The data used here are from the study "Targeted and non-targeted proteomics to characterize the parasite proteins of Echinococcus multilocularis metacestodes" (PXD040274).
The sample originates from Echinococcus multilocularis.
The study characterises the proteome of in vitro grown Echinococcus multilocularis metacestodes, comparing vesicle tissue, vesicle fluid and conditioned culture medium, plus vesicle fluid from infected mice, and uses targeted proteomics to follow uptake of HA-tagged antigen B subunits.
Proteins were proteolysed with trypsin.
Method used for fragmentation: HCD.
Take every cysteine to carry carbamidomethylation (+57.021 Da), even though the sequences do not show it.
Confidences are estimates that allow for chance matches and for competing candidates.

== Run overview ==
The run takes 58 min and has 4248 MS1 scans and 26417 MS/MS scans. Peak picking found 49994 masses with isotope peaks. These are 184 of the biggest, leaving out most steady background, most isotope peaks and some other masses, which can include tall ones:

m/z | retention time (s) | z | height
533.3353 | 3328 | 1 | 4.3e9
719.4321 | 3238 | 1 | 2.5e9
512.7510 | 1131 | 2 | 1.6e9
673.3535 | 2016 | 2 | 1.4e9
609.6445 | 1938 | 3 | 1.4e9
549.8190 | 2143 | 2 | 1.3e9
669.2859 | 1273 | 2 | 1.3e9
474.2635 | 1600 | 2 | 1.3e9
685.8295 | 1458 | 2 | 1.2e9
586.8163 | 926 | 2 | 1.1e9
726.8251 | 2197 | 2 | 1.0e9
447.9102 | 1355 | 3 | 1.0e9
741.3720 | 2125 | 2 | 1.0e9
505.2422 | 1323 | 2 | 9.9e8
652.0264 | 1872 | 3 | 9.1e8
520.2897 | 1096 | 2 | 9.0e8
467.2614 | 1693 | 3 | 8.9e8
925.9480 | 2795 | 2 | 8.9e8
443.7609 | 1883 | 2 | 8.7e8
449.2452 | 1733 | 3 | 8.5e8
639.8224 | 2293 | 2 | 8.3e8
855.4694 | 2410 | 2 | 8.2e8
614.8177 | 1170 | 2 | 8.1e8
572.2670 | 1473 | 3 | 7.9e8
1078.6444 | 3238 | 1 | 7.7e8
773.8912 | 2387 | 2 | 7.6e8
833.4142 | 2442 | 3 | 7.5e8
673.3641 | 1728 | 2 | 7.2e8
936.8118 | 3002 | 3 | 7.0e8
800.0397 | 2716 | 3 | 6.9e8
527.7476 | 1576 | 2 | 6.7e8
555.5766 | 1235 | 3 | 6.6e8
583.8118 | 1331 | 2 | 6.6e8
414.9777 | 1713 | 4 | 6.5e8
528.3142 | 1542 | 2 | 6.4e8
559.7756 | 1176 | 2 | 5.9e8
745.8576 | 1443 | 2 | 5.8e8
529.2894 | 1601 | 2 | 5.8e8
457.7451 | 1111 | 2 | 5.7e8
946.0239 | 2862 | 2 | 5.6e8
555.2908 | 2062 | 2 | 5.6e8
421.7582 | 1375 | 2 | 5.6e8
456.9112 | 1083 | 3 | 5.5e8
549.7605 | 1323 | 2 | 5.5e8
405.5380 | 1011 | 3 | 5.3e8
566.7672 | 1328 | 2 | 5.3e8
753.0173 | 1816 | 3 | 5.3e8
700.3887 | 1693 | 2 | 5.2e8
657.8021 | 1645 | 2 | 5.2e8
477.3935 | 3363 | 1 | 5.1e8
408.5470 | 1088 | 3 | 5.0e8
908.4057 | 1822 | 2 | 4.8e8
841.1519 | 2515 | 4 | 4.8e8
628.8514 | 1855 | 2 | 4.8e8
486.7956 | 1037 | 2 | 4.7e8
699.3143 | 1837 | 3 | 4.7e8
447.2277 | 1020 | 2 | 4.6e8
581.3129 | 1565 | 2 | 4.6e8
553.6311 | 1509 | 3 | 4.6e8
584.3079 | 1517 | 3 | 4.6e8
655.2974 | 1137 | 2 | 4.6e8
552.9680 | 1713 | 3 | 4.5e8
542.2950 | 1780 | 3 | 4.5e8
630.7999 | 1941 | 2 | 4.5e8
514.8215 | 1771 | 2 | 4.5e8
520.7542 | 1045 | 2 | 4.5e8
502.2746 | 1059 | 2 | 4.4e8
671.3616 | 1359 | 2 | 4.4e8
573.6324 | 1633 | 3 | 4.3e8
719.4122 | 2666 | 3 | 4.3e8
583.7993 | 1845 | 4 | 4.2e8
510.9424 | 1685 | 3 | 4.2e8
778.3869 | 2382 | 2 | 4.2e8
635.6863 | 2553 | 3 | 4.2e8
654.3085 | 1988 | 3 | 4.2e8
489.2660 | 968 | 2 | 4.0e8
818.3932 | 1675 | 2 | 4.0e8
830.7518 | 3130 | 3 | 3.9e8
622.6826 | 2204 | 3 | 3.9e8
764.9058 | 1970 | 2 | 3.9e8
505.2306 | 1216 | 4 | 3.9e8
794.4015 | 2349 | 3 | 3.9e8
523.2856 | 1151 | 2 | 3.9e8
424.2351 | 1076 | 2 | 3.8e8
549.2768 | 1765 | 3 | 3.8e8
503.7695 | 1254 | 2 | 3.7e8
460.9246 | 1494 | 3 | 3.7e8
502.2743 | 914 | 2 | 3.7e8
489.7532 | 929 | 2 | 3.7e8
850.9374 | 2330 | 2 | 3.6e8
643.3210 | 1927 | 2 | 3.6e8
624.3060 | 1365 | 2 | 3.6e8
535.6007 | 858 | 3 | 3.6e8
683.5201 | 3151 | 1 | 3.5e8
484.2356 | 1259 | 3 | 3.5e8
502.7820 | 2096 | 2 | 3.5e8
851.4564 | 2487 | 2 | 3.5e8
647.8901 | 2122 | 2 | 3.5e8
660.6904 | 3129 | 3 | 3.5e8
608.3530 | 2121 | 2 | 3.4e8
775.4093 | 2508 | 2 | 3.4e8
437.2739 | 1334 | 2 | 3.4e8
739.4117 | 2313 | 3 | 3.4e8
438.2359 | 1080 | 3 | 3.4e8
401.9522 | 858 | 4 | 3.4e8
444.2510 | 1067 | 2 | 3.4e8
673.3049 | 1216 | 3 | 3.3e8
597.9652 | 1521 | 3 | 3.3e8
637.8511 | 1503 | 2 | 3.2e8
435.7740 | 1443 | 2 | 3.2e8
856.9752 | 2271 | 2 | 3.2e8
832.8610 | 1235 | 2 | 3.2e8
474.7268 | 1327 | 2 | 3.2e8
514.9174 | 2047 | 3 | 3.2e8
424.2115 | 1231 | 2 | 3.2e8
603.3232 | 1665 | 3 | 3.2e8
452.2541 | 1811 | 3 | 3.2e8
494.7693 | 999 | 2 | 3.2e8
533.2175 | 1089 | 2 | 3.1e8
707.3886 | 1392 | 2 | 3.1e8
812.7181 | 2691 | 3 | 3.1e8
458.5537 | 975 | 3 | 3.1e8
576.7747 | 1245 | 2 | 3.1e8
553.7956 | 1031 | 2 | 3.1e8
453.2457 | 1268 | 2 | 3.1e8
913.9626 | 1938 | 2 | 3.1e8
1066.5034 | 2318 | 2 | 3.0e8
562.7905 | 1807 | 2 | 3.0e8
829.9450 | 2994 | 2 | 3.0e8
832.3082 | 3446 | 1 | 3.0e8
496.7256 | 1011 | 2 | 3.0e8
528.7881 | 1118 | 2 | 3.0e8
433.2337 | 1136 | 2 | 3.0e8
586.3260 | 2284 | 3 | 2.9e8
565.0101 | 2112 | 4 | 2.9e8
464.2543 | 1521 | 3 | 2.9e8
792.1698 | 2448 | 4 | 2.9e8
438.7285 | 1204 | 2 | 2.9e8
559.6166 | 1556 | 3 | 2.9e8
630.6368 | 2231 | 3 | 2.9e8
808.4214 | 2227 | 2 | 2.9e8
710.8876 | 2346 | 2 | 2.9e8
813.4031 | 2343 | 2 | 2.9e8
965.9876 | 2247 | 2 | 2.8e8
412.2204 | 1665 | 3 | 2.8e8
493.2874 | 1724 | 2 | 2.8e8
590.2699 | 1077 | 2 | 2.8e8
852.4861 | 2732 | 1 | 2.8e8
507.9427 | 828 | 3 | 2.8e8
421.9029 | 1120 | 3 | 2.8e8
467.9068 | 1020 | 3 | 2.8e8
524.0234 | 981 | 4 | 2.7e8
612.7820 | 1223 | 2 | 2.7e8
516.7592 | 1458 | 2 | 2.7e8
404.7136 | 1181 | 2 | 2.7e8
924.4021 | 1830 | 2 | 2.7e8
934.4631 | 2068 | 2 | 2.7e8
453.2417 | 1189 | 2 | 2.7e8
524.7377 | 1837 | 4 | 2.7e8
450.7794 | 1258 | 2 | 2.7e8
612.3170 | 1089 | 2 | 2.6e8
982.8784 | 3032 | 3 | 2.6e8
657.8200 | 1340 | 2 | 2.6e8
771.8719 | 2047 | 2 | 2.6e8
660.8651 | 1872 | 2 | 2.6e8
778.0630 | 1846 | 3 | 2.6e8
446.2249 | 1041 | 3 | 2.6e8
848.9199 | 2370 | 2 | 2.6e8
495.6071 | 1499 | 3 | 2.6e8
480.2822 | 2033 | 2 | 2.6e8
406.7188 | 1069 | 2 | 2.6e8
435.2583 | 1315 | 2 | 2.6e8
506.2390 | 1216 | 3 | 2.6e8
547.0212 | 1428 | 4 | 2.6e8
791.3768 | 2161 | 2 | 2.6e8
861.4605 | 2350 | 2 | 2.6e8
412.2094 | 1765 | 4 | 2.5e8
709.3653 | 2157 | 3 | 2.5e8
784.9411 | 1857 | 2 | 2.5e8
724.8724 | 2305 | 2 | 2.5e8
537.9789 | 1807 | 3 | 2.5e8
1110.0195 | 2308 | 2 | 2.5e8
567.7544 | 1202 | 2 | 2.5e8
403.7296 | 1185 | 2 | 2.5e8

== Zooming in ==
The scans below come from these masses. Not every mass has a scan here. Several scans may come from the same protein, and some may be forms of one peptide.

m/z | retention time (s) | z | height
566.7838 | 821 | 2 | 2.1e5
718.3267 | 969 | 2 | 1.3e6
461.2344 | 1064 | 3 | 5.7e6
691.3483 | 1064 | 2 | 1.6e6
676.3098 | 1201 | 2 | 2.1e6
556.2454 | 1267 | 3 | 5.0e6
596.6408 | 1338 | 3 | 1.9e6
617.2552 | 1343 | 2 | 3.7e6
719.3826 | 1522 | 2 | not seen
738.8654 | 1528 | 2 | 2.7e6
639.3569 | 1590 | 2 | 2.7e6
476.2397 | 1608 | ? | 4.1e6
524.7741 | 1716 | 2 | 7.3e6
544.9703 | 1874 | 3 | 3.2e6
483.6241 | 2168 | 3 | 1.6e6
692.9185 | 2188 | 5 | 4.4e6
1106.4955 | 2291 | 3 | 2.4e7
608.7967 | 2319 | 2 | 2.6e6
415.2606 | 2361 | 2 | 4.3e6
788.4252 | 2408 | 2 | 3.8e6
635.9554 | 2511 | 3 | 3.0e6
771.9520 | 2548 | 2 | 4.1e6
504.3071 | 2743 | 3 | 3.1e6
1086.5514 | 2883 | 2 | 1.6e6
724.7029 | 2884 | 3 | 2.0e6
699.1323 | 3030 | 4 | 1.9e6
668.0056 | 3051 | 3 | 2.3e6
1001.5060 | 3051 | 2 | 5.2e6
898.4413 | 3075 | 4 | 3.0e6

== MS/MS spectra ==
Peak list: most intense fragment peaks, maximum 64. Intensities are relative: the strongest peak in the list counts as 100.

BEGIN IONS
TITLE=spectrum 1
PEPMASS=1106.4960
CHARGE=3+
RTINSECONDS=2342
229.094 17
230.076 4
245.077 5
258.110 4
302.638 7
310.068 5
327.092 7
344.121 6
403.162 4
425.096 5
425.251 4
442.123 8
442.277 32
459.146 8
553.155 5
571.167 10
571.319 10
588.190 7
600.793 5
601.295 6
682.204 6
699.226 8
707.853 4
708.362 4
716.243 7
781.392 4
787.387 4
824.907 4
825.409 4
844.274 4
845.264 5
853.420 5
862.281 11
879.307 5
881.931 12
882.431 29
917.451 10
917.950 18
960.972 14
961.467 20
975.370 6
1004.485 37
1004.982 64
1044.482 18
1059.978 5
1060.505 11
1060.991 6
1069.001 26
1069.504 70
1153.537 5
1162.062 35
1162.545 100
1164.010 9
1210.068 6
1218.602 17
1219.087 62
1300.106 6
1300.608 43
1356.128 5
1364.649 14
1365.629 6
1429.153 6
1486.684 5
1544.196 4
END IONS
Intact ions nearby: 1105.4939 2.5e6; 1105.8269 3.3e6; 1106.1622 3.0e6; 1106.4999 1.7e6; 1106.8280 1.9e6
Peak assignments: nothing assigned
Top hit: not identified

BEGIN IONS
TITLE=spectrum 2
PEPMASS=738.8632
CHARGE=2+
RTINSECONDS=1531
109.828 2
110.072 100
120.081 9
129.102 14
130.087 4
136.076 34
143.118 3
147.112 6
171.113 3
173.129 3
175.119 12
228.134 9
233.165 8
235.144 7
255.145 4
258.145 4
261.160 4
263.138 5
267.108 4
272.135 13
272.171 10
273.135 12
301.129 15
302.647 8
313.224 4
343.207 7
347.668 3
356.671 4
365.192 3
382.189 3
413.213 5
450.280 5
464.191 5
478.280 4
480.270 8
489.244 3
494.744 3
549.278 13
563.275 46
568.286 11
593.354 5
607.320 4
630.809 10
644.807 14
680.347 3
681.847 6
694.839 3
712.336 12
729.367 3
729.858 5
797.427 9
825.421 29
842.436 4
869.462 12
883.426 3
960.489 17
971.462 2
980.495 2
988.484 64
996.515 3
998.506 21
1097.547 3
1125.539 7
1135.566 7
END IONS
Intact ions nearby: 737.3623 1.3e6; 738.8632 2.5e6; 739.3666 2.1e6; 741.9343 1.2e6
Peak assignments: 489.244 [y4]; 272.135 [b2]; 712.336 [b7]; 356.671 [b7++]; 825.421 [b8]; 413.213 [b8++]; 988.484 [b9]; 494.744 [b9++]; 1125.539 [b10]; 563.275 [b10++]; 644.807 [b11++]; 347.668 [b7-H2O++]; 971.462 [b9-NH3]; 797.427 [a8]; 960.489 [a9]; 1097.547 [a10]; 729.858 [precursor-H2O++]; 235.144 [internal YV-CO]; 263.138 [internal YV]; 273.135 [internal YH-CO]; 301.129 [internal YH]; 464.191 [internal YHY]; 110.072 [Imm-H]; 136.076 [Imm-Y]
Top hit: RDPANSAIYHYVA
Confidence in the match: 99%
Likely also present: IGGLHEEFIHAPR (2+, m/z 738.39): 171.113 [b2]; 175.119 [y1]; 228.134 [b3]; 272.171 [y2]; 343.207 [y3]; 478.280 [b5]; 480.270 [y4]; 593.354 [y5]; 607.320 [b6]; 869.462 [y7]; 883.426 [b8]; 996.515 [b9]; 998.506 [y8]; 1135.566 [y9]

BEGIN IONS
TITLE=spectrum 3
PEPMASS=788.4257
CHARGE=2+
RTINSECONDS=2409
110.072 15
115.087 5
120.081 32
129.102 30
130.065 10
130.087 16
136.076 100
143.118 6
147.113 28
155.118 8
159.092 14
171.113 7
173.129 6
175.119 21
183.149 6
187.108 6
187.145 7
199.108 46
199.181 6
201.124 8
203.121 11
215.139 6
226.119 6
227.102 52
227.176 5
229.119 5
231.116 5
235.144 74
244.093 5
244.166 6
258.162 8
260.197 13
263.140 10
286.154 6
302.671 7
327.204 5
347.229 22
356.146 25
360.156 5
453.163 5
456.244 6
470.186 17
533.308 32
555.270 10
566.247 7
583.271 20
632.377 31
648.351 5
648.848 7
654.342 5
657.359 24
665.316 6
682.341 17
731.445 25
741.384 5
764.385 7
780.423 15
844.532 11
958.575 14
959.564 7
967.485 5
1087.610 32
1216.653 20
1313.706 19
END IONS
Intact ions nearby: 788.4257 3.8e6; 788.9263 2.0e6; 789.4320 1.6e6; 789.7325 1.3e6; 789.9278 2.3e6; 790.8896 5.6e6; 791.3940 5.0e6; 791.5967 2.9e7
Peak assignments: 147.113 [y1]; 260.197 [y2]; 347.229 [y3]; 533.308 [y4]; 632.377 [y5]; 731.445 [y6]; 844.532 [y7]; 958.575 [y8]; 1087.610 [y9]; 1216.653 [y10]; 1313.706 [y11]; 657.359 [y11++]; 263.140 [b2]; 129.102 [y1-H2O]; 130.087 [y1-NH3]; 648.351 [y11-H2O++]; 648.848 [y11-NH3++]; 235.144 [a2]; 173.129 [internal SI-CO]; 199.108 [internal PE-CO]; 201.124 [internal SI]; 227.102 [internal PE]; 244.093 [internal EN]; 258.162 [internal VW-CO]; 286.154 [internal VW]; 327.204 [internal NLV]; 356.146 [internal PEE]; 456.244 [internal ENLV]; 470.186 [internal PEEN]; 583.271 [internal PEENL]; 682.341 [internal PEENLV]; 136.076 [Imm-Y]; 159.092 [Imm-W]
Top hit: YVPEENLVVWSIK
Confidence in the match: 99%

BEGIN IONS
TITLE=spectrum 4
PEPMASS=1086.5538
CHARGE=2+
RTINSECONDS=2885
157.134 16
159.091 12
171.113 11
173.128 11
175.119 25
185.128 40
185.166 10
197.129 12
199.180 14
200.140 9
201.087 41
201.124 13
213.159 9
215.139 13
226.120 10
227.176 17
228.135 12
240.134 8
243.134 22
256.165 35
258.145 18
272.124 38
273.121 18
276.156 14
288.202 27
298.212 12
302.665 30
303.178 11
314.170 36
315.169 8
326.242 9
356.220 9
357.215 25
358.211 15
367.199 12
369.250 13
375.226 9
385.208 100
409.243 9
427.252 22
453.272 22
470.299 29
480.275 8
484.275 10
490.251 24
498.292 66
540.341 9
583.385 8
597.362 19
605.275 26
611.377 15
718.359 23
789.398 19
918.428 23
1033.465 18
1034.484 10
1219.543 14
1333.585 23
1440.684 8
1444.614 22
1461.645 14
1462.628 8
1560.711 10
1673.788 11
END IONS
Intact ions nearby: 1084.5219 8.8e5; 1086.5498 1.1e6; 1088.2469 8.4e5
Peak assignments: 276.156 [y2]; 375.226 [y3]; 490.251 [y4]; 605.275 [y5]; 718.359 [y6]; 789.398 [y7]; 918.428 [y8]; 1033.465 [y9]; 1219.543 [y10]; 1333.585 [y11]; 1461.645 [y12]; 1560.711 [y13]; 1673.788 [y14]; 185.128 [b2]; 256.165 [b3]; 385.208 [b4]; 498.292 [b5]; 611.377 [b6]; 258.145 [y2-H2O]; 357.215 [y3-H2O]; 1444.614 [y12-NH3]; 367.199 [b4-H2O]; 480.275 [b5-H2O]; 157.134 [a2]; 470.299 [a5]; 185.166 [internal LV-CO]; 199.180 [internal IL-CO]; 200.140 [internal VQ-CO]; 201.087 [internal AE]; 213.159 [internal LV]; 215.139 [internal EI-CO]; 227.176 [internal IL]; 228.135 [internal VQ]; 243.134 [internal EI]; 272.124 [internal AAE]; 314.170 [internal AEI]; 326.242 [internal ILV]; 427.252 [internal AEIL]; 159.091 [Imm-W]
Top hit: LAAEILVQNWDEALDDVEK with an M+1 precursor
Confidence in the match: 99%

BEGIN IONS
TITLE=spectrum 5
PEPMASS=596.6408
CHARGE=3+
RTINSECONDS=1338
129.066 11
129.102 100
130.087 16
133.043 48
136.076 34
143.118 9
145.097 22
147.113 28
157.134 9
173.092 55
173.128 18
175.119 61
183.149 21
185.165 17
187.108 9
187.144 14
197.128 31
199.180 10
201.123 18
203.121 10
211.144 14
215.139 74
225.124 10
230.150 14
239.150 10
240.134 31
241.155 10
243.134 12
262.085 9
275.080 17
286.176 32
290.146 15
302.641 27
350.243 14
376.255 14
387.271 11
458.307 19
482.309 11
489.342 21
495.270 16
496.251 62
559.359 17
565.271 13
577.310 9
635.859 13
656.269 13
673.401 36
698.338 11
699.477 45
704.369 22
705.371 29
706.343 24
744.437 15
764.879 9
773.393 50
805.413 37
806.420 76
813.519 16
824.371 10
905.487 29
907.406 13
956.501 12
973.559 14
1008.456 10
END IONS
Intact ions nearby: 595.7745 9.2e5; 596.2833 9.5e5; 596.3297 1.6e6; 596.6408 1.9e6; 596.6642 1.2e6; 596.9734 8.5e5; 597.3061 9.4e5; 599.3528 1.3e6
Peak assignments: 175.119 [y1]; 387.271 [y3]; 458.307 [y4]; 559.359 [y5]; 673.401 [y6]; 744.437 [y7]; 635.859 [y12++]; 773.393 [y14++]; 243.134 [b2]; 764.879 [y14-NH3++]; 225.124 [b2-H2O]; 824.371 [b7-H2O]; 215.139 [a2]; 286.176 [internal TAL]; 133.043 [Imm-C(cam)]
Top hit: EICDRPATTANTALVR
Confidence in the match: 99%

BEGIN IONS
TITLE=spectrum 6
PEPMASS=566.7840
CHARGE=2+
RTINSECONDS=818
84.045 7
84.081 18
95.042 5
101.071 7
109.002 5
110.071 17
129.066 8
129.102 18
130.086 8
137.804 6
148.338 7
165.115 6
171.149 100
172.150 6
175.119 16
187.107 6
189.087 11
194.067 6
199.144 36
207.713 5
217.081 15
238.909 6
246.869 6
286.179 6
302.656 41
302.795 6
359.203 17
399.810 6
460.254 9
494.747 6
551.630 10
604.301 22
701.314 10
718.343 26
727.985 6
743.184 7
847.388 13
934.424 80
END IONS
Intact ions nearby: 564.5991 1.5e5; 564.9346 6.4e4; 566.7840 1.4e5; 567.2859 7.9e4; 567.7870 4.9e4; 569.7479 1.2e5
Peak assignments: 175.119 [y1]; 359.203 [y3]; 460.254 [y4]; 604.301 [y6]; 302.656 [y6++]; 718.343 [y7]; 847.388 [y8]; 934.424 [y9]; 199.144 [b2]; 286.179 [b3]; 701.314 [y7-NH3]; 171.149 [a2]; 187.107 [internal VS]; 189.087 [internal ST]; 217.081 [internal SE]; 84.045 [Imm-E-H2O]
Top hit: VVSENGSTPSR
Confidence in the match: 99%

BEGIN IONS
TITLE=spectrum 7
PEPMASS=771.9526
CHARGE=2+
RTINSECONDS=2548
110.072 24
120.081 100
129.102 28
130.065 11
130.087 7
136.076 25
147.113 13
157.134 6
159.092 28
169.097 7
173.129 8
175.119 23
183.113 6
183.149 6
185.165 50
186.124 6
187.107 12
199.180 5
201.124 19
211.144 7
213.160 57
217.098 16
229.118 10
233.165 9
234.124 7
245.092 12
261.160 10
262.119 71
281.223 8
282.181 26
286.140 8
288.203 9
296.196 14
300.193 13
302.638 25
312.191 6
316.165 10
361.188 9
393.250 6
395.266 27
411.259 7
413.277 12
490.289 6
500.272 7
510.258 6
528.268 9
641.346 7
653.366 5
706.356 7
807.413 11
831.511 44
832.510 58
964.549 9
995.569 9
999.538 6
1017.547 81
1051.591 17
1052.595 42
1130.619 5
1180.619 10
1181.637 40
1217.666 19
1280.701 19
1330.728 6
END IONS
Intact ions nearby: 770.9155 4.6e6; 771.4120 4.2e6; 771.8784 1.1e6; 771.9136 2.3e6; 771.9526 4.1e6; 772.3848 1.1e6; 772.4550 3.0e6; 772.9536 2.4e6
Peak assignments: 147.113 [y1]; 490.289 [y4]; 706.356 [y6]; 807.413 [y7]; 1017.547 [y9]; 1130.619 [y10]; 1217.666 [y11]; 1330.728 [y12]; 213.160 [b2]; 413.277 [b4]; 129.102 [y1-H2O]; 130.087 [y1-NH3]; 999.538 [y9-H2O]; 500.272 [y9-H2O++]; 395.266 [b4-H2O]; 185.165 [a2]; 312.191 [internal PLT]; 411.259 [internal ISLP]; 528.268 [internal PLTSE]; 641.346 [internal PLTSEL]
Top hit: VLISLPLTSELTEK
Confidence in the match: 99%

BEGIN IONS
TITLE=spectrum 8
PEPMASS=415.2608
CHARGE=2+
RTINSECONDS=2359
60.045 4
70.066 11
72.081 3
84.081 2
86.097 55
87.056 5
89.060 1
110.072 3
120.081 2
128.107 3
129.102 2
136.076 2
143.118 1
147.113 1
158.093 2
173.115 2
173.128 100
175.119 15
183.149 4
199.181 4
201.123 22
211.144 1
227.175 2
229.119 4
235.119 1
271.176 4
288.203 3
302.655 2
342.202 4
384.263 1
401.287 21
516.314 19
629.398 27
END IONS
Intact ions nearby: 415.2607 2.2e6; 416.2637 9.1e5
Peak assignments: 175.119 [y1]; 288.203 [y2]; 401.287 [y3]; 516.314 [y4]; 629.398 [y5]; 201.123 [b2]; 158.093 [y1-NH3]; 271.176 [y2-NH3]; 384.263 [y3-NH3]; 60.045 [a1]; 173.128 [a2]; 199.181 [internal LL-CO]; 227.175 [internal LL]; 229.119 [internal LD]; 342.202 [internal LLD]; 86.097 [Imm-L/I]
Top hit: SLLDLIR
Confidence in the match: 98%

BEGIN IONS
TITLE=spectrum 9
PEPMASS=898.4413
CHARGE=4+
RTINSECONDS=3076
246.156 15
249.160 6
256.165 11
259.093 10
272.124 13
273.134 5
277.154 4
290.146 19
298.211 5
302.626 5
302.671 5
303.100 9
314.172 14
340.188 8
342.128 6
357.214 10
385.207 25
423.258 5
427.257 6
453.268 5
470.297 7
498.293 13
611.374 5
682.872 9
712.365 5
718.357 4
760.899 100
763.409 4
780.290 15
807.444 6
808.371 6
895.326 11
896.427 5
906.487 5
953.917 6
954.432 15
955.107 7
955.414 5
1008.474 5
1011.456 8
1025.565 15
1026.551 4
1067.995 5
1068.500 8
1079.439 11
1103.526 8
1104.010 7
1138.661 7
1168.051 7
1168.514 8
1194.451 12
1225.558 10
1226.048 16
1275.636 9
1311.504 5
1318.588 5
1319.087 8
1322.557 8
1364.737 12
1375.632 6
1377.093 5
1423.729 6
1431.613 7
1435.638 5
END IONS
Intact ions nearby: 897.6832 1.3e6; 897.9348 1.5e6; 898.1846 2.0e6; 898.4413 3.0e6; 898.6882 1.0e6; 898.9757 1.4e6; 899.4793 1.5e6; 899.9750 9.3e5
Peak assignments: 290.146 [y2]; 780.290 [y6]; 895.326 [y7]; 1079.439 [y9]; 1194.451 [y10]; 1322.557 [y11]; 1435.638 [y12]; 896.427 [y15++]; 1011.456 [y17++]; 1067.995 [y18++]; 1103.526 [y19++]; 1168.051 [y20++]; 1225.558 [y21++]; 1318.588 [y22++]; 1375.632 [y23++]; 1068.500 [y27+++]; 256.165 [b3]; 385.207 [b4]; 498.293 [b5]; 611.374 [b6]; 357.214 [a4]; 470.297 [a5]; 272.124 [internal AAE]; 314.172 [internal AEI]; 427.257 [internal AEIL]; 1319.087 [y22++ M+1]
Top hit: LAAEILVQNWDEALDDVEKLKDAIDCQSDDR with an M+3 precursor
Confidence in the match: 95%

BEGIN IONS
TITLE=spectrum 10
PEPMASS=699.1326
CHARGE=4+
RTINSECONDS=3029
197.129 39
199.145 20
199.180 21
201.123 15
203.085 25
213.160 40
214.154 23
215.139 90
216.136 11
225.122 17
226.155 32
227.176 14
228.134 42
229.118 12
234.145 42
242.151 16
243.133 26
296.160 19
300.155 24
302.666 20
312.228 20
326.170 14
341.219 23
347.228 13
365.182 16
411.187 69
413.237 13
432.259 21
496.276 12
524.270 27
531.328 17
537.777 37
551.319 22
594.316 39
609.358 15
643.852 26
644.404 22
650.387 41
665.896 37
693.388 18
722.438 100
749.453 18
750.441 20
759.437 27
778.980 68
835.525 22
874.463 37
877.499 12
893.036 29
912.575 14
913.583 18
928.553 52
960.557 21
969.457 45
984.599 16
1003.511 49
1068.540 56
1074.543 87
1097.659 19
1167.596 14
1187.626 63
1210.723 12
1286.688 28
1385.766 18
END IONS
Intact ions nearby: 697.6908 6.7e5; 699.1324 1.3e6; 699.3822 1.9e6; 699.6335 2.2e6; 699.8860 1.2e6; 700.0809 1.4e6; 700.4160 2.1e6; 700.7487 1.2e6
Peak assignments: 432.259 [y3]; 531.328 [y4]; 644.404 [y5]; 759.437 [y6]; 874.463 [y7]; 1003.511 [y8]; 1074.543 [y9]; 537.777 [y9++]; 1187.626 [y10]; 594.316 [y10++]; 1286.688 [y11]; 643.852 [y11++]; 1385.766 [y12]; 693.388 [y12++]; 203.085 [b2]; 969.457 [b9]; 1068.540 [b10]; 1167.596 [b11]; 960.557 [y17-H2O++]; 312.228 [internal LVV]; 326.170 [internal PDL]; 341.219 [internal VQI]; 413.237 [internal VLAE]; 551.319 [internal PKPDL]; 650.387 [internal PKPDLV]
Top hit: MASEPKPDLVVQIVVLAEDDLVKER
Confidence in the match: 99%

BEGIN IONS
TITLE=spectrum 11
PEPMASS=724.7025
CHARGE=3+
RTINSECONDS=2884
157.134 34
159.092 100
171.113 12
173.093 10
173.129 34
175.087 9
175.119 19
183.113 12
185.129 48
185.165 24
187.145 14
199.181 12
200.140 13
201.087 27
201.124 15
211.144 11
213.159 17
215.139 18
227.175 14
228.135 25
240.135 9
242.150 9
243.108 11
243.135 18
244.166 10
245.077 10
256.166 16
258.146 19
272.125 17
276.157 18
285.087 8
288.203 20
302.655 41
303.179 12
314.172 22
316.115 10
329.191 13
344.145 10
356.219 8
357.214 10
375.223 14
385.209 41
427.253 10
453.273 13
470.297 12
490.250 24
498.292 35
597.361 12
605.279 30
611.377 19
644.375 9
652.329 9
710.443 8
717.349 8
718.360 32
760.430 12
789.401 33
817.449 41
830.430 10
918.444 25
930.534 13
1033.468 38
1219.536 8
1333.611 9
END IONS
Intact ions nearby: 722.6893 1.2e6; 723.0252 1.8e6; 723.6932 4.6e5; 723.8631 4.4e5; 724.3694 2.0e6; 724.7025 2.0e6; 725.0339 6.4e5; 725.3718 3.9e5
Peak assignments: 276.157 [y2]; 375.223 [y3]; 490.250 [y4]; 605.279 [y5]; 718.360 [y6]; 789.401 [y7]; 918.444 [y8]; 1033.468 [y9]; 1219.536 [y10]; 185.129 [b2]; 256.166 [b3]; 385.209 [b4]; 498.292 [b5]; 611.377 [b6]; 710.443 [b7]; 258.146 [y2-H2O]; 357.214 [y3-H2O]; 157.134 [a2]; 470.297 [a5]; 173.093 [internal AE-CO]; 185.165 [internal LV-CO]; 199.181 [internal IL-CO]; 200.140 [internal VQ-CO]; 201.087 [internal AE]; 213.159 [internal LV]; 215.139 [internal EI-CO]; 227.175 [internal IL]; 228.135 [internal VQ]; 243.108 [internal QN]; 243.135 [internal EI]; 245.077 [internal DE]; 272.125 [internal AAE]; 314.172 [internal AEI]; 316.115 [internal DEA]; 344.145 [internal LDD]; 356.219 [internal EIL]; 427.253 [internal AEIL]; 159.092 [Imm-W]
Top hit: LAAEILVQNWDEALDDVEK with an M+1 precursor
Confidence in the match: 99%

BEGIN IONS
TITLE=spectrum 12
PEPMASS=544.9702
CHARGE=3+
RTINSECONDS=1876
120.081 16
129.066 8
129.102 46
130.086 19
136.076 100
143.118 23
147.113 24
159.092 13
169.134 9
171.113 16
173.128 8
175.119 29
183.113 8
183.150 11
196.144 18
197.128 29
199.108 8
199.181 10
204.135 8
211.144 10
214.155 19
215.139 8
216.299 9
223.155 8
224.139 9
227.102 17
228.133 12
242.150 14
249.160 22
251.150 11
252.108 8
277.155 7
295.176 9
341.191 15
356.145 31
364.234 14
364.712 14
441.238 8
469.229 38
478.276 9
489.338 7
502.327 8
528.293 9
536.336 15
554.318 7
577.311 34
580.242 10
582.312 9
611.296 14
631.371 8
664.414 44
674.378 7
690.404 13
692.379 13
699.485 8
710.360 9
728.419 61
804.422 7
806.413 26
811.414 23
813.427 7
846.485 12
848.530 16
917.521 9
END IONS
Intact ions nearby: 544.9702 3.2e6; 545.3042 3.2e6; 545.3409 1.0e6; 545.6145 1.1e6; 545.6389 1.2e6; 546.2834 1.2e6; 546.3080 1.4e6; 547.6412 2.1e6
Peak assignments: 147.113 [y1]; 502.327 [y4]; 631.371 [y5]; 728.419 [y6]; 364.712 [y6++]; 364.234 [b3]; 478.276 [b4]; 692.379 [b6]; 806.413 [b7]; 129.102 [y1-H2O]; 130.086 [y1-NH3]; 199.181 [a2]
Top hit: LLHNVDNVPEELIK
Confidence in the match: 99%

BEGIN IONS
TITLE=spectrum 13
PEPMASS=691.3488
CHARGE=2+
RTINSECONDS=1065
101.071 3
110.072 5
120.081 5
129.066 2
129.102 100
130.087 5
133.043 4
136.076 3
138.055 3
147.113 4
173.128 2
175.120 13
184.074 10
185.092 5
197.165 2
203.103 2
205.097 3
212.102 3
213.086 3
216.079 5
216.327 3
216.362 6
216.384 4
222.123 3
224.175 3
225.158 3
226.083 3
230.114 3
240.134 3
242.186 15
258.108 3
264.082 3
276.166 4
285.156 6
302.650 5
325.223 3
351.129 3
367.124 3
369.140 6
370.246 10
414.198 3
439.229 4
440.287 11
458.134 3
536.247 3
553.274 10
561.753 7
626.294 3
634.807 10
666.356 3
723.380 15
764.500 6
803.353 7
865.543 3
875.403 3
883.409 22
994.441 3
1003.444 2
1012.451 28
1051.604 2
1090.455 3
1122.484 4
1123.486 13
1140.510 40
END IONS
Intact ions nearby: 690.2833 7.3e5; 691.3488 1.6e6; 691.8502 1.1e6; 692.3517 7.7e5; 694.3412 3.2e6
Peak assignments: 175.120 [y1]; 276.166 [y2]; 439.229 [y3]; 553.274 [y4]; 666.356 [y5]; 723.380 [y6]; 883.409 [y7]; 1012.451 [y8]; 1140.510 [y9]; 634.807 [y10++]; 242.186 [b2]; 370.246 [b3]; 536.247 [y4-NH3]; 994.441 [y8-H2O]; 1123.486 [y9-NH3]; 561.753 [y9-H2O++]; 626.294 [y10-NH3++]; 224.175 [b2-H2O]; 225.158 [b2-NH3]; 230.114 [internal QE-CO]; 258.108 [internal QE]; 285.156 [internal GIN]; 101.071 [Imm-Q]; 133.043 [Imm-C(cam)]; 136.076 [Imm-Y]
Top hit: LKQECGINYTR
Confidence in the match: 99%

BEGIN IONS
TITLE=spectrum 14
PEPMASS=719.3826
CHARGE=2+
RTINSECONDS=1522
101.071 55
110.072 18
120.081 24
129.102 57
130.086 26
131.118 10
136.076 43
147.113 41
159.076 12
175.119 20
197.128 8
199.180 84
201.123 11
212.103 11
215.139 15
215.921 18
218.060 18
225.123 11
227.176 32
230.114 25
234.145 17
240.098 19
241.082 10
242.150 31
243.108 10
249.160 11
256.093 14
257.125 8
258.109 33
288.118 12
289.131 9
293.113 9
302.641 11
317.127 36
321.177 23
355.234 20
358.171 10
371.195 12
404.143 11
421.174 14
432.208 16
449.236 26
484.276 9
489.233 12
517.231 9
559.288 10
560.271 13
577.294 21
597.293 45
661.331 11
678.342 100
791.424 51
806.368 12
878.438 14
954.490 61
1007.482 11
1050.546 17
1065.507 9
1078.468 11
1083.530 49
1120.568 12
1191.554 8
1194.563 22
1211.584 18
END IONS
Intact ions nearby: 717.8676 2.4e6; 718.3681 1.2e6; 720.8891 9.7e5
Peak assignments: 147.113 [y1]; 234.145 [y2]; 321.177 [y3]; 449.236 [y4]; 577.294 [y5]; 678.342 [y6]; 791.424 [y7]; 954.490 [y8]; 1083.530 [y9]; 1211.584 [y10]; 227.176 [b2]; 355.234 [b3]; 484.276 [b4]; 129.102 [y1-H2O]; 130.086 [y1-NH3]; 432.208 [y4-NH3]; 559.288 [y5-H2O]; 560.271 [y5-NH3]; 1194.563 [y10-NH3]; 597.293 [y10-H2O++]; 199.180 [a2]; 197.128 [internal IT-H2O]; 212.103 [internal TQ-H2O]; 215.139 [internal IT]; 230.114 [internal TQ]; 240.098 [internal QE-H2O]; 242.150 [internal LQ]; 257.125 [internal QQ]; 258.109 [internal QE]; 293.113 [internal EY]; 358.171 [internal TQQ]; 371.195 [internal LQE]; 421.174 [internal QEY]; 101.071 [Imm-Q]; 136.076 [Imm-Y]
Top hit: ILQEYITQQSSK
Confidence in the match: 99%

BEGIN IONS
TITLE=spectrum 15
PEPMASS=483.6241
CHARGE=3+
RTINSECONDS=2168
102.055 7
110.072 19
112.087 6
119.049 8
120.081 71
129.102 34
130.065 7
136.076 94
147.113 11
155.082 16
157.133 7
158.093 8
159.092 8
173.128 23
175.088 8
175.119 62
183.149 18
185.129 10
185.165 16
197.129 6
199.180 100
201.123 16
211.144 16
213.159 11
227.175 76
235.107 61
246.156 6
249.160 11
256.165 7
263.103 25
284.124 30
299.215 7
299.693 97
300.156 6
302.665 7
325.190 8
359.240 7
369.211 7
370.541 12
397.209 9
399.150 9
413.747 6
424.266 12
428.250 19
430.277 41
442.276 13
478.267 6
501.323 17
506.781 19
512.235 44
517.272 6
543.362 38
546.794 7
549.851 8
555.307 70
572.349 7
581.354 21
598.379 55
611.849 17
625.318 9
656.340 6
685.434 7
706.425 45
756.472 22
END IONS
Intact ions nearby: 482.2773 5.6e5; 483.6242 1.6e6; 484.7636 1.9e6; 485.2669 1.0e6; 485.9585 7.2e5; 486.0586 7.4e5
Peak assignments: 175.119 [y1]; 501.323 [y4]; 598.379 [y5]; 299.693 [y5++]; 413.747 [y7++]; 478.267 [y8++]; 506.781 [y9++]; 555.307 [y10++]; 370.541 [y10+++]; 611.849 [y11++]; 227.175 [b2]; 158.093 [y1-NH3]; 581.354 [y5-NH3]; 546.794 [y10-NH3++]; 199.180 [a2]; 284.124 [internal PGE]; 300.156 [internal GEI]; 397.209 [internal LPGE]; 424.266 [internal PLGR]; 512.235 [internal PGEID]; 102.055 [Imm-E]; 112.087 [Imm-R-NH3]
Top hit: LLLPGEIDPLGRR
Confidence in the match: 99%

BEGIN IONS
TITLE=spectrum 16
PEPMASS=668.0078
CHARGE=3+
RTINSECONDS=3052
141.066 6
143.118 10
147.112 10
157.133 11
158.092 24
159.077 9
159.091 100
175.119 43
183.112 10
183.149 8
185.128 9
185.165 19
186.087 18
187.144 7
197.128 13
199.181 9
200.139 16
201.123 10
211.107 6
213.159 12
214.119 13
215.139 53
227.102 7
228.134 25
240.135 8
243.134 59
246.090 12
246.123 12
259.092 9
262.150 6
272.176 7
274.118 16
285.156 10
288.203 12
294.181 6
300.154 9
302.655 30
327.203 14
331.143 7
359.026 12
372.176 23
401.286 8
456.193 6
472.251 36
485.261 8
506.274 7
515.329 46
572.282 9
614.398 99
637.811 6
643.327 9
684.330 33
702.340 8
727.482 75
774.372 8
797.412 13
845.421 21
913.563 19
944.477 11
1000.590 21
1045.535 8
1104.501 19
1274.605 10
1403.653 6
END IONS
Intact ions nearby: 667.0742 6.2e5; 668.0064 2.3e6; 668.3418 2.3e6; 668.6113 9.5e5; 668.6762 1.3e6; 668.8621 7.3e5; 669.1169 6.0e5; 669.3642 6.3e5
Peak assignments: 175.119 [y1]; 288.203 [y2]; 401.286 [y3]; 515.329 [y4]; 614.398 [y5]; 727.482 [y6]; 913.563 [y7]; 1000.590 [y8]; 228.134 [b2]; 572.282 [b5]; 158.092 [y1-NH3]; 211.107 [b2-NH3]; 456.193 [b4-NH3]; 200.139 [a2]; 185.165 [internal IV-CO]; 213.159 [internal IV]; 214.119 [internal NV]; 246.090 [internal NM]; 246.123 [internal SW-CO]; 274.118 [internal SW]; 327.203 [internal IVN]; 159.091 [Imm-W]
Top hit: LNMNVDDAESWIVNLIR
Confidence in the match: 99%

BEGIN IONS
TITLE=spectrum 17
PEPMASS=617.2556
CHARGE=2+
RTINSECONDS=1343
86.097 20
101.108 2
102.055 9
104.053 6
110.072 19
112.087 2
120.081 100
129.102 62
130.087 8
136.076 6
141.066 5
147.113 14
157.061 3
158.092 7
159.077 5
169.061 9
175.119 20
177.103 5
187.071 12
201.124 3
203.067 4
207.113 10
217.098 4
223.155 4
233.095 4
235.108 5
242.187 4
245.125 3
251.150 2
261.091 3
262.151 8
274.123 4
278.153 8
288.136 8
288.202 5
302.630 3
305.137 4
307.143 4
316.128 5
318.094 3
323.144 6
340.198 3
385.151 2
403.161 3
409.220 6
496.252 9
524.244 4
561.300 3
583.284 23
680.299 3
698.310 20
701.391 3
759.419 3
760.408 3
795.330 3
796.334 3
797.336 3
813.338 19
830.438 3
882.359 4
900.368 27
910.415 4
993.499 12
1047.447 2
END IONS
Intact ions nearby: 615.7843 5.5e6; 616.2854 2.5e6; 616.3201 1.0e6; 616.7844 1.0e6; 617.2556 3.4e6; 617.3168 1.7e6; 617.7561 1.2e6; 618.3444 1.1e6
Peak assignments: 175.119 [y1]; 262.151 [y2]; 409.220 [y3]; 496.252 [y4]; 583.284 [y5]; 698.310 [y6]; 813.338 [y7]; 900.368 [y8]; 1047.447 [y9]; 187.071 [b2]; 158.092 [y1-NH3]; 245.125 [y2-NH3]; 680.299 [y6-H2O]; 795.330 [y7-H2O]; 882.359 [y8-H2O]; 169.061 [b2-H2O]; 316.128 [b3-H2O]; 403.161 [b4-H2O]; 102.055 [a1]; 159.077 [a2]; 203.067 [internal SD]; 207.113 [internal FS-CO]; 217.098 [internal FS-H2O]; 235.108 [internal FS]; 318.094 [internal SDD]; 112.087 [Imm-R-NH3]; 120.081 [Imm-F]
Top hit: EGFSDDSSFSR
Confidence in the match: 99%

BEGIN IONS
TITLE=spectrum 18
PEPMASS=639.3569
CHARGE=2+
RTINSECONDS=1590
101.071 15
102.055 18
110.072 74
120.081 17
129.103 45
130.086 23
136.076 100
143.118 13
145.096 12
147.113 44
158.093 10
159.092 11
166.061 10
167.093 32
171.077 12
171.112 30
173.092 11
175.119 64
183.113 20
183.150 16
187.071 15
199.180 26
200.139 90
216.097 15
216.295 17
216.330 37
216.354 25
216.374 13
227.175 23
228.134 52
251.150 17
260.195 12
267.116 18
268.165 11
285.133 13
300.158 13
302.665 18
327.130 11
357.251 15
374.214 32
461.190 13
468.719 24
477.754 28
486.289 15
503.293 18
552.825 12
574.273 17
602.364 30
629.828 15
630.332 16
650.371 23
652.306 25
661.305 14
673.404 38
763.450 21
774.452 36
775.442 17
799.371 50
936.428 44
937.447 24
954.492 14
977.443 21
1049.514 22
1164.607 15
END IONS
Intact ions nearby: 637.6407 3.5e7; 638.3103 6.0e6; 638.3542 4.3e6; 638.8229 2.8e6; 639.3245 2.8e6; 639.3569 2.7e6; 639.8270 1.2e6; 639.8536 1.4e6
Peak assignments: 147.113 [y1]; 650.371 [y6]; 763.450 [y7]; 1164.607 [y11]; 171.112 [b2]; 300.158 [b3]; 129.103 [y1-H2O]; 130.086 [y1-NH3]; 143.118 [a2]; 102.055 [Imm-E]
Top hit: IGENTLTTSLTK
Confidence in the match: 75%
Lower-ranked matches: other (25%)

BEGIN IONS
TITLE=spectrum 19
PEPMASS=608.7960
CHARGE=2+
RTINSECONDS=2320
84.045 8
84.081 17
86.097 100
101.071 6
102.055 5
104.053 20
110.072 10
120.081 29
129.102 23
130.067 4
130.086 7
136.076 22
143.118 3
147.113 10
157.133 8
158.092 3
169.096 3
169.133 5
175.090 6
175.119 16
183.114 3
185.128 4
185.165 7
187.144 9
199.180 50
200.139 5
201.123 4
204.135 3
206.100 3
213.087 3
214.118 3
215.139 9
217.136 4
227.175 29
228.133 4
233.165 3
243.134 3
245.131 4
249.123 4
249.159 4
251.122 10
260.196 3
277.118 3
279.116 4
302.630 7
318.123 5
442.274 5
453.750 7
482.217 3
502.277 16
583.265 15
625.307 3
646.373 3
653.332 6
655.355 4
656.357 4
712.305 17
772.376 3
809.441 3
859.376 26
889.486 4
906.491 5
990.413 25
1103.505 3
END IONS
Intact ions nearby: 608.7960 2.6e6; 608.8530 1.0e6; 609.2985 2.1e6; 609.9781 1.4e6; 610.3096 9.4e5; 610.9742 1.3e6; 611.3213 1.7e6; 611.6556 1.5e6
Peak assignments: 175.119 [y1]; 482.217 [y3]; 583.265 [y4]; 712.305 [y5]; 859.376 [y6]; 990.413 [y7]; 1103.505 [y8]; 227.175 [b2]; 158.092 [y1-NH3]; 318.123 [y2-NH3]; 199.180 [a2]; 217.136 [internal LM-CO]; 245.131 [internal LM]; 249.123 [internal TF]; 251.122 [internal MF-CO]; 277.118 [internal FE]; 279.116 [internal MF]; 84.045 [Imm-E-H2O]; 86.097 [Imm-L/I]; 102.055 [Imm-E]; 104.053 [Imm-M]; 120.081 [Imm-F]
Top hit: LLMFETFCR
Confidence in the match: 99%

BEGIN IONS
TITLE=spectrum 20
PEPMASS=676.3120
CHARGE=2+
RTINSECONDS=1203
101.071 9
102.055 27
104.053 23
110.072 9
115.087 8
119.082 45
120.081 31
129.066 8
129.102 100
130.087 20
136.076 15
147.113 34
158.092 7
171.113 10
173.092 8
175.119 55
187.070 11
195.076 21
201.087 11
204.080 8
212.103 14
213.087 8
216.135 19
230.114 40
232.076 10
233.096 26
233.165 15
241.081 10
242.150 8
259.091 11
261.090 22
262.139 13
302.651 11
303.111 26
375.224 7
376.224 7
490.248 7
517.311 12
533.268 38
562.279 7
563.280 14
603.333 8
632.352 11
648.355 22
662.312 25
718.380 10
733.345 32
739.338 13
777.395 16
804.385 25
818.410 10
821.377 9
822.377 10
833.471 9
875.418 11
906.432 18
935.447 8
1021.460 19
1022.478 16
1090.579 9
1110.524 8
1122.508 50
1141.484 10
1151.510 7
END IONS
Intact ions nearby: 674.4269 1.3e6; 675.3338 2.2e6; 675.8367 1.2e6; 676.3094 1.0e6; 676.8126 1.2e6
Peak assignments: 175.119 [y1]; 517.311 [y4]; 648.355 [y5]; 777.395 [y6]; 906.432 [y7]; 1021.460 [y8]; 1122.508 [y9]; 230.114 [b2]; 158.092 [y1-NH3]; 212.103 [b2-H2O]; 213.087 [b2-NH3]; 101.071 [Imm-Q]; 102.055 [Imm-E]; 104.053 [Imm-M]
Top hit: TQTDEEMTLQR
Confidence in the match: 99%

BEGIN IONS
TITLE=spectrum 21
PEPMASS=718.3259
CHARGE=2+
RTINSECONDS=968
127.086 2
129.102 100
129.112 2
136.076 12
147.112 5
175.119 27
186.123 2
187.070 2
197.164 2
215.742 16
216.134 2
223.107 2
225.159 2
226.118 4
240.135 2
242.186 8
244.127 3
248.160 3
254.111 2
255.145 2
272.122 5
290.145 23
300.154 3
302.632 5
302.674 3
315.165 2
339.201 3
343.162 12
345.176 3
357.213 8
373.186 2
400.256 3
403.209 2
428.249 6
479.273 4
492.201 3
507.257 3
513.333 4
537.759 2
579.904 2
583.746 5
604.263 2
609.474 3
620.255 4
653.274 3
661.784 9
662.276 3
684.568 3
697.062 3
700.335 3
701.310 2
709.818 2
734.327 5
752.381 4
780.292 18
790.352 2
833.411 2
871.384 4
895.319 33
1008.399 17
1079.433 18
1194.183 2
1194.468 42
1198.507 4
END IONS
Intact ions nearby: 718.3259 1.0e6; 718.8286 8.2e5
Peak assignments: 175.119 [y1]; 290.145 [y2]; 492.201 [y4]; 620.255 [y5]; 780.292 [y6]; 895.319 [y7]; 1008.399 [y8]; 1079.433 [y9]; 1194.468 [y10]; 661.784 [y11++]; 242.186 [b2]; 357.213 [b3]; 428.249 [b4]; 653.274 [y11-NH3++]; 225.159 [b2-NH3]; 339.201 [b3-H2O]; 400.256 [a4]; 709.818 [precursor-NH3++]; 187.070 [internal DA]; 216.134 [internal KD-CO]; 244.127 [internal KD]; 300.154 [internal DAI]; 315.165 [internal KDA]; 129.112 [Imm-R]
Top hit: LKDAIDCQSDDR
Confidence in the match: 99%

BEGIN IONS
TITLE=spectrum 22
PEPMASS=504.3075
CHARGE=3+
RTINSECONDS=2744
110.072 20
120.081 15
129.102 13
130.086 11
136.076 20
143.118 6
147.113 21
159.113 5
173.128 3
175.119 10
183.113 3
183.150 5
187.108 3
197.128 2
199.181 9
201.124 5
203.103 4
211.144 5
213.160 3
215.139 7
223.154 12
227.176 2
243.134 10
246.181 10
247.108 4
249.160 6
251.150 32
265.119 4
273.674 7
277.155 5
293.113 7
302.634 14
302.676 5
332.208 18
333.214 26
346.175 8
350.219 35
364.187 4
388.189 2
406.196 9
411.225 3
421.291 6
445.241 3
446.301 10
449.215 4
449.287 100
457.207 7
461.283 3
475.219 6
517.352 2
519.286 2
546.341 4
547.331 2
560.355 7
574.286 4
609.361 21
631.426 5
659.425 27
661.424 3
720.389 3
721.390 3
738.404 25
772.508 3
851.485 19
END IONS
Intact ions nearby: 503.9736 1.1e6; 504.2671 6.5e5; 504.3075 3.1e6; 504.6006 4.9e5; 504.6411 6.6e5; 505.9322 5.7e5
Peak assignments: 147.113 [y1]; 246.181 [y2]; 333.214 [y3]; 446.301 [y4]; 609.361 [y5]; 738.404 [y6]; 851.485 [y7]; 251.150 [b2]; 350.219 [b3]; 449.287 [b4]; 546.341 [b5]; 273.674 [b5++]; 659.425 [b6]; 772.508 [b7]; 129.102 [y1-H2O]; 130.086 [y1-NH3]; 215.139 [y4-NH3++]; 720.389 [y6-H2O]; 332.208 [b3-H2O]; 223.154 [a2]; 421.291 [a4]; 631.426 [a6]; 159.113 [internal SV-CO]; 173.128 [internal LS-CO]; 183.113 [internal LS-H2O]; 183.150 [internal PL-CO]; 187.108 [internal SV]; 197.128 [internal VP]; 199.181 [internal LL-CO]; 201.124 [internal LS]; 211.144 [internal PL]; 213.160 [internal LV]; 227.176 [internal LL]; 243.134 [internal LE]; 249.160 [internal YL-CO]; 265.119 [internal EY-CO]; 277.155 [internal YL]; 293.113 [internal EY]; 346.175 [internal YLS-H2O]; 364.187 [internal YLS]; 388.189 [internal LEY-H2O]; 406.196 [internal LEY]; 110.072 [Imm-H]; 136.076 [Imm-Y]; 721.390 [y6-H2O M+1]
Top hit: HLVVPLLEYLSVK with an M+1 precursor
Confidence in the match: 99%

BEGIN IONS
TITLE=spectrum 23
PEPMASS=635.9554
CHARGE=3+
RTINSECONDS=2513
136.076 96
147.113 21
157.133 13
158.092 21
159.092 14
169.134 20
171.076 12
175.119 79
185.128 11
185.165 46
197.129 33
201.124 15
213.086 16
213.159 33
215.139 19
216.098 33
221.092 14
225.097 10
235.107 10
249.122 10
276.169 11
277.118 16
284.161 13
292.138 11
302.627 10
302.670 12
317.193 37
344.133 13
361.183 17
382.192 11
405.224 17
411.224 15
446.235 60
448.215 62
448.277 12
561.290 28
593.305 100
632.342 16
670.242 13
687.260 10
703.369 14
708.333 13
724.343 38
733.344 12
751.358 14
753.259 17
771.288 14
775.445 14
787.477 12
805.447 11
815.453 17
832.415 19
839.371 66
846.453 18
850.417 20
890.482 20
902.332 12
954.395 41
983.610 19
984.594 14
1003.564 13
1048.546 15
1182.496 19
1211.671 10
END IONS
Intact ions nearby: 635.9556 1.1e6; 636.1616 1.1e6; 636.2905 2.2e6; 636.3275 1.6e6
Peak assignments: 175.119 [y1]; 317.193 [y3]; 446.235 [y4]; 724.343 [y6]; 954.395 [y8]; 221.092 [b2]; 593.305 [b5]; 708.333 [b6]; 839.371 [b7]; 158.092 [y1-NH3]; 687.260 [internal PDMLDD]; 136.076 [Imm-Y]
Top hit: YGFKPDMLDDMFEAAR
Confidence in the match: 99%

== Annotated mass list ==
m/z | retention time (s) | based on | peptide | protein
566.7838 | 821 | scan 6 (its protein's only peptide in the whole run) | VVSENGSTPSR | Ankyrin (A0A068Y604) (rests on one peptide)
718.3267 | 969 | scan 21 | LKDAIDCQSDDR | Eukaryotic translation initiation factor 3 subunit E (A0A068Y1Y4)
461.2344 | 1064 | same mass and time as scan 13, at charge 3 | LKQECGINYTR | Cullin (A0A068YA33)
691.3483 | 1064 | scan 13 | LKQECGINYTR | Cullin (A0A068YA33)
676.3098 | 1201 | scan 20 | TQTDEEMTLQR | Phosphorylase b kinase regulatory subunit (A0A068Y7W7)
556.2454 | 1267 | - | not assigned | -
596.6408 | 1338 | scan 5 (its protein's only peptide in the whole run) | EICDRPATTANTALVR | Lethal2 giant larvae protein 2 (A0A087VX44) (rests on one peptide)
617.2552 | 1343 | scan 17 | EGFSDDSSFSR | Cullin (A0A068YA33)
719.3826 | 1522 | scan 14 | ILQEYITQQSSK | Clathrin coat assembly protein ap 1 (A0A087VWU2)
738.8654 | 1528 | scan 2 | RDPANSAIYHYVA | Cullin (A0A068YA33)
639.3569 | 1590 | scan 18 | IGENTLTTSLTK (uncertain) | Phosphorylase b kinase regulatory subunit (A0A068Y7W7), if the peptide is right
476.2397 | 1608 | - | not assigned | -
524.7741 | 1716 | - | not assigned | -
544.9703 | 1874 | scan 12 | LLHNVDNVPEELIK | Eukaryotic translation initiation factor 3 subunit E (A0A068Y1Y4)
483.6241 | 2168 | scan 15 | LLLPGEIDPLGRR | Phosphorylase b kinase regulatory subunit (A0A068Y7W7)
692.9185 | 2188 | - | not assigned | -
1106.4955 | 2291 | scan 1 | not assigned | -
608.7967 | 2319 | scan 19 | LLMFETFCR | Eukaryotic translation initiation factor 3 subunit E (A0A068Y1Y4)
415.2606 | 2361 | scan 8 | SLLDLIR | Cullin (A0A068YA33)
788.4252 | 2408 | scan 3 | YVPEENLVVWSIK | Clathrin coat assembly protein ap 1 (A0A087VWU2)
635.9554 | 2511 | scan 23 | YGFKPDMLDDMFEAAR | Eukaryotic translation initiation factor 3 subunit E (A0A068Y1Y4)
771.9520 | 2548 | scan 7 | VLISLPLTSELTEK | Cullin (A0A068YA33)
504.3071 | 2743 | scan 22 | HLVVPLLEYLSVK with an M+1 precursor | Eukaryotic translation initiation factor 3 subunit E (A0A068Y1Y4)
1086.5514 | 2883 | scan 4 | LAAEILVQNWDEALDDVEK with an M+1 precursor | Eukaryotic translation initiation factor 3 subunit E (A0A068Y1Y4)
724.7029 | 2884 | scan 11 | LAAEILVQNWDEALDDVEK with an M+1 precursor | Eukaryotic translation initiation factor 3 subunit E (A0A068Y1Y4)
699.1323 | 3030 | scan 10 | MASEPKPDLVVQIVVLAEDDLVKER | Phosphorylase b kinase regulatory subunit (A0A068Y7W7)
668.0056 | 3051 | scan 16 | LNMNVDDAESWIVNLIR | Eukaryotic translation initiation factor 3 subunit E (A0A068Y1Y4)
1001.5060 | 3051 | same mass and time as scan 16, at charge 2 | LNMNVDDAESWIVNLIR | Eukaryotic translation initiation factor 3 subunit E (A0A068Y1Y4)
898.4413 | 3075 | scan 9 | LAAEILVQNWDEALDDVEKLKDAIDCQSDDR with an M+3 precursor | Eukaryotic translation initiation factor 3 subunit E (A0A068Y1Y4)

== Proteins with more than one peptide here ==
- Scans 2, 7, 8, 13 and 17: 5 peptides of Cullin (EmuJ_000769800, A0A068YA33). These scans cover residues 66-72, 252-262, 353-363, 512-525 and 621-633 of its 633 residues.
- Scans 3 and 14: 2 peptides of Clathrin coat assembly protein ap 1 (EmuJ_000044900, A0A087VWU2). These scans cover residues 130-141 and 334-346 of its 424 residues.
- Scans 4, 9, 11, 12, 16, 19, 21, 22 and 23: 8 peptides of Eukaryotic translation initiation factor 3 subunit E (A0A068Y1Y4). These scans cover residues 17-29, 60-73, 121-136, 173-203, 344-352 and 366-382 of its 444 residues.
- Scans 10, 15 and 20: 3 peptides of Phosphorylase b kinase regulatory subunit (EmuJ_000568500, A0A068Y7W7). These scans cover residues 591-628 and 1031-1041 of its 1564 residues. Scan 18 may belong here too.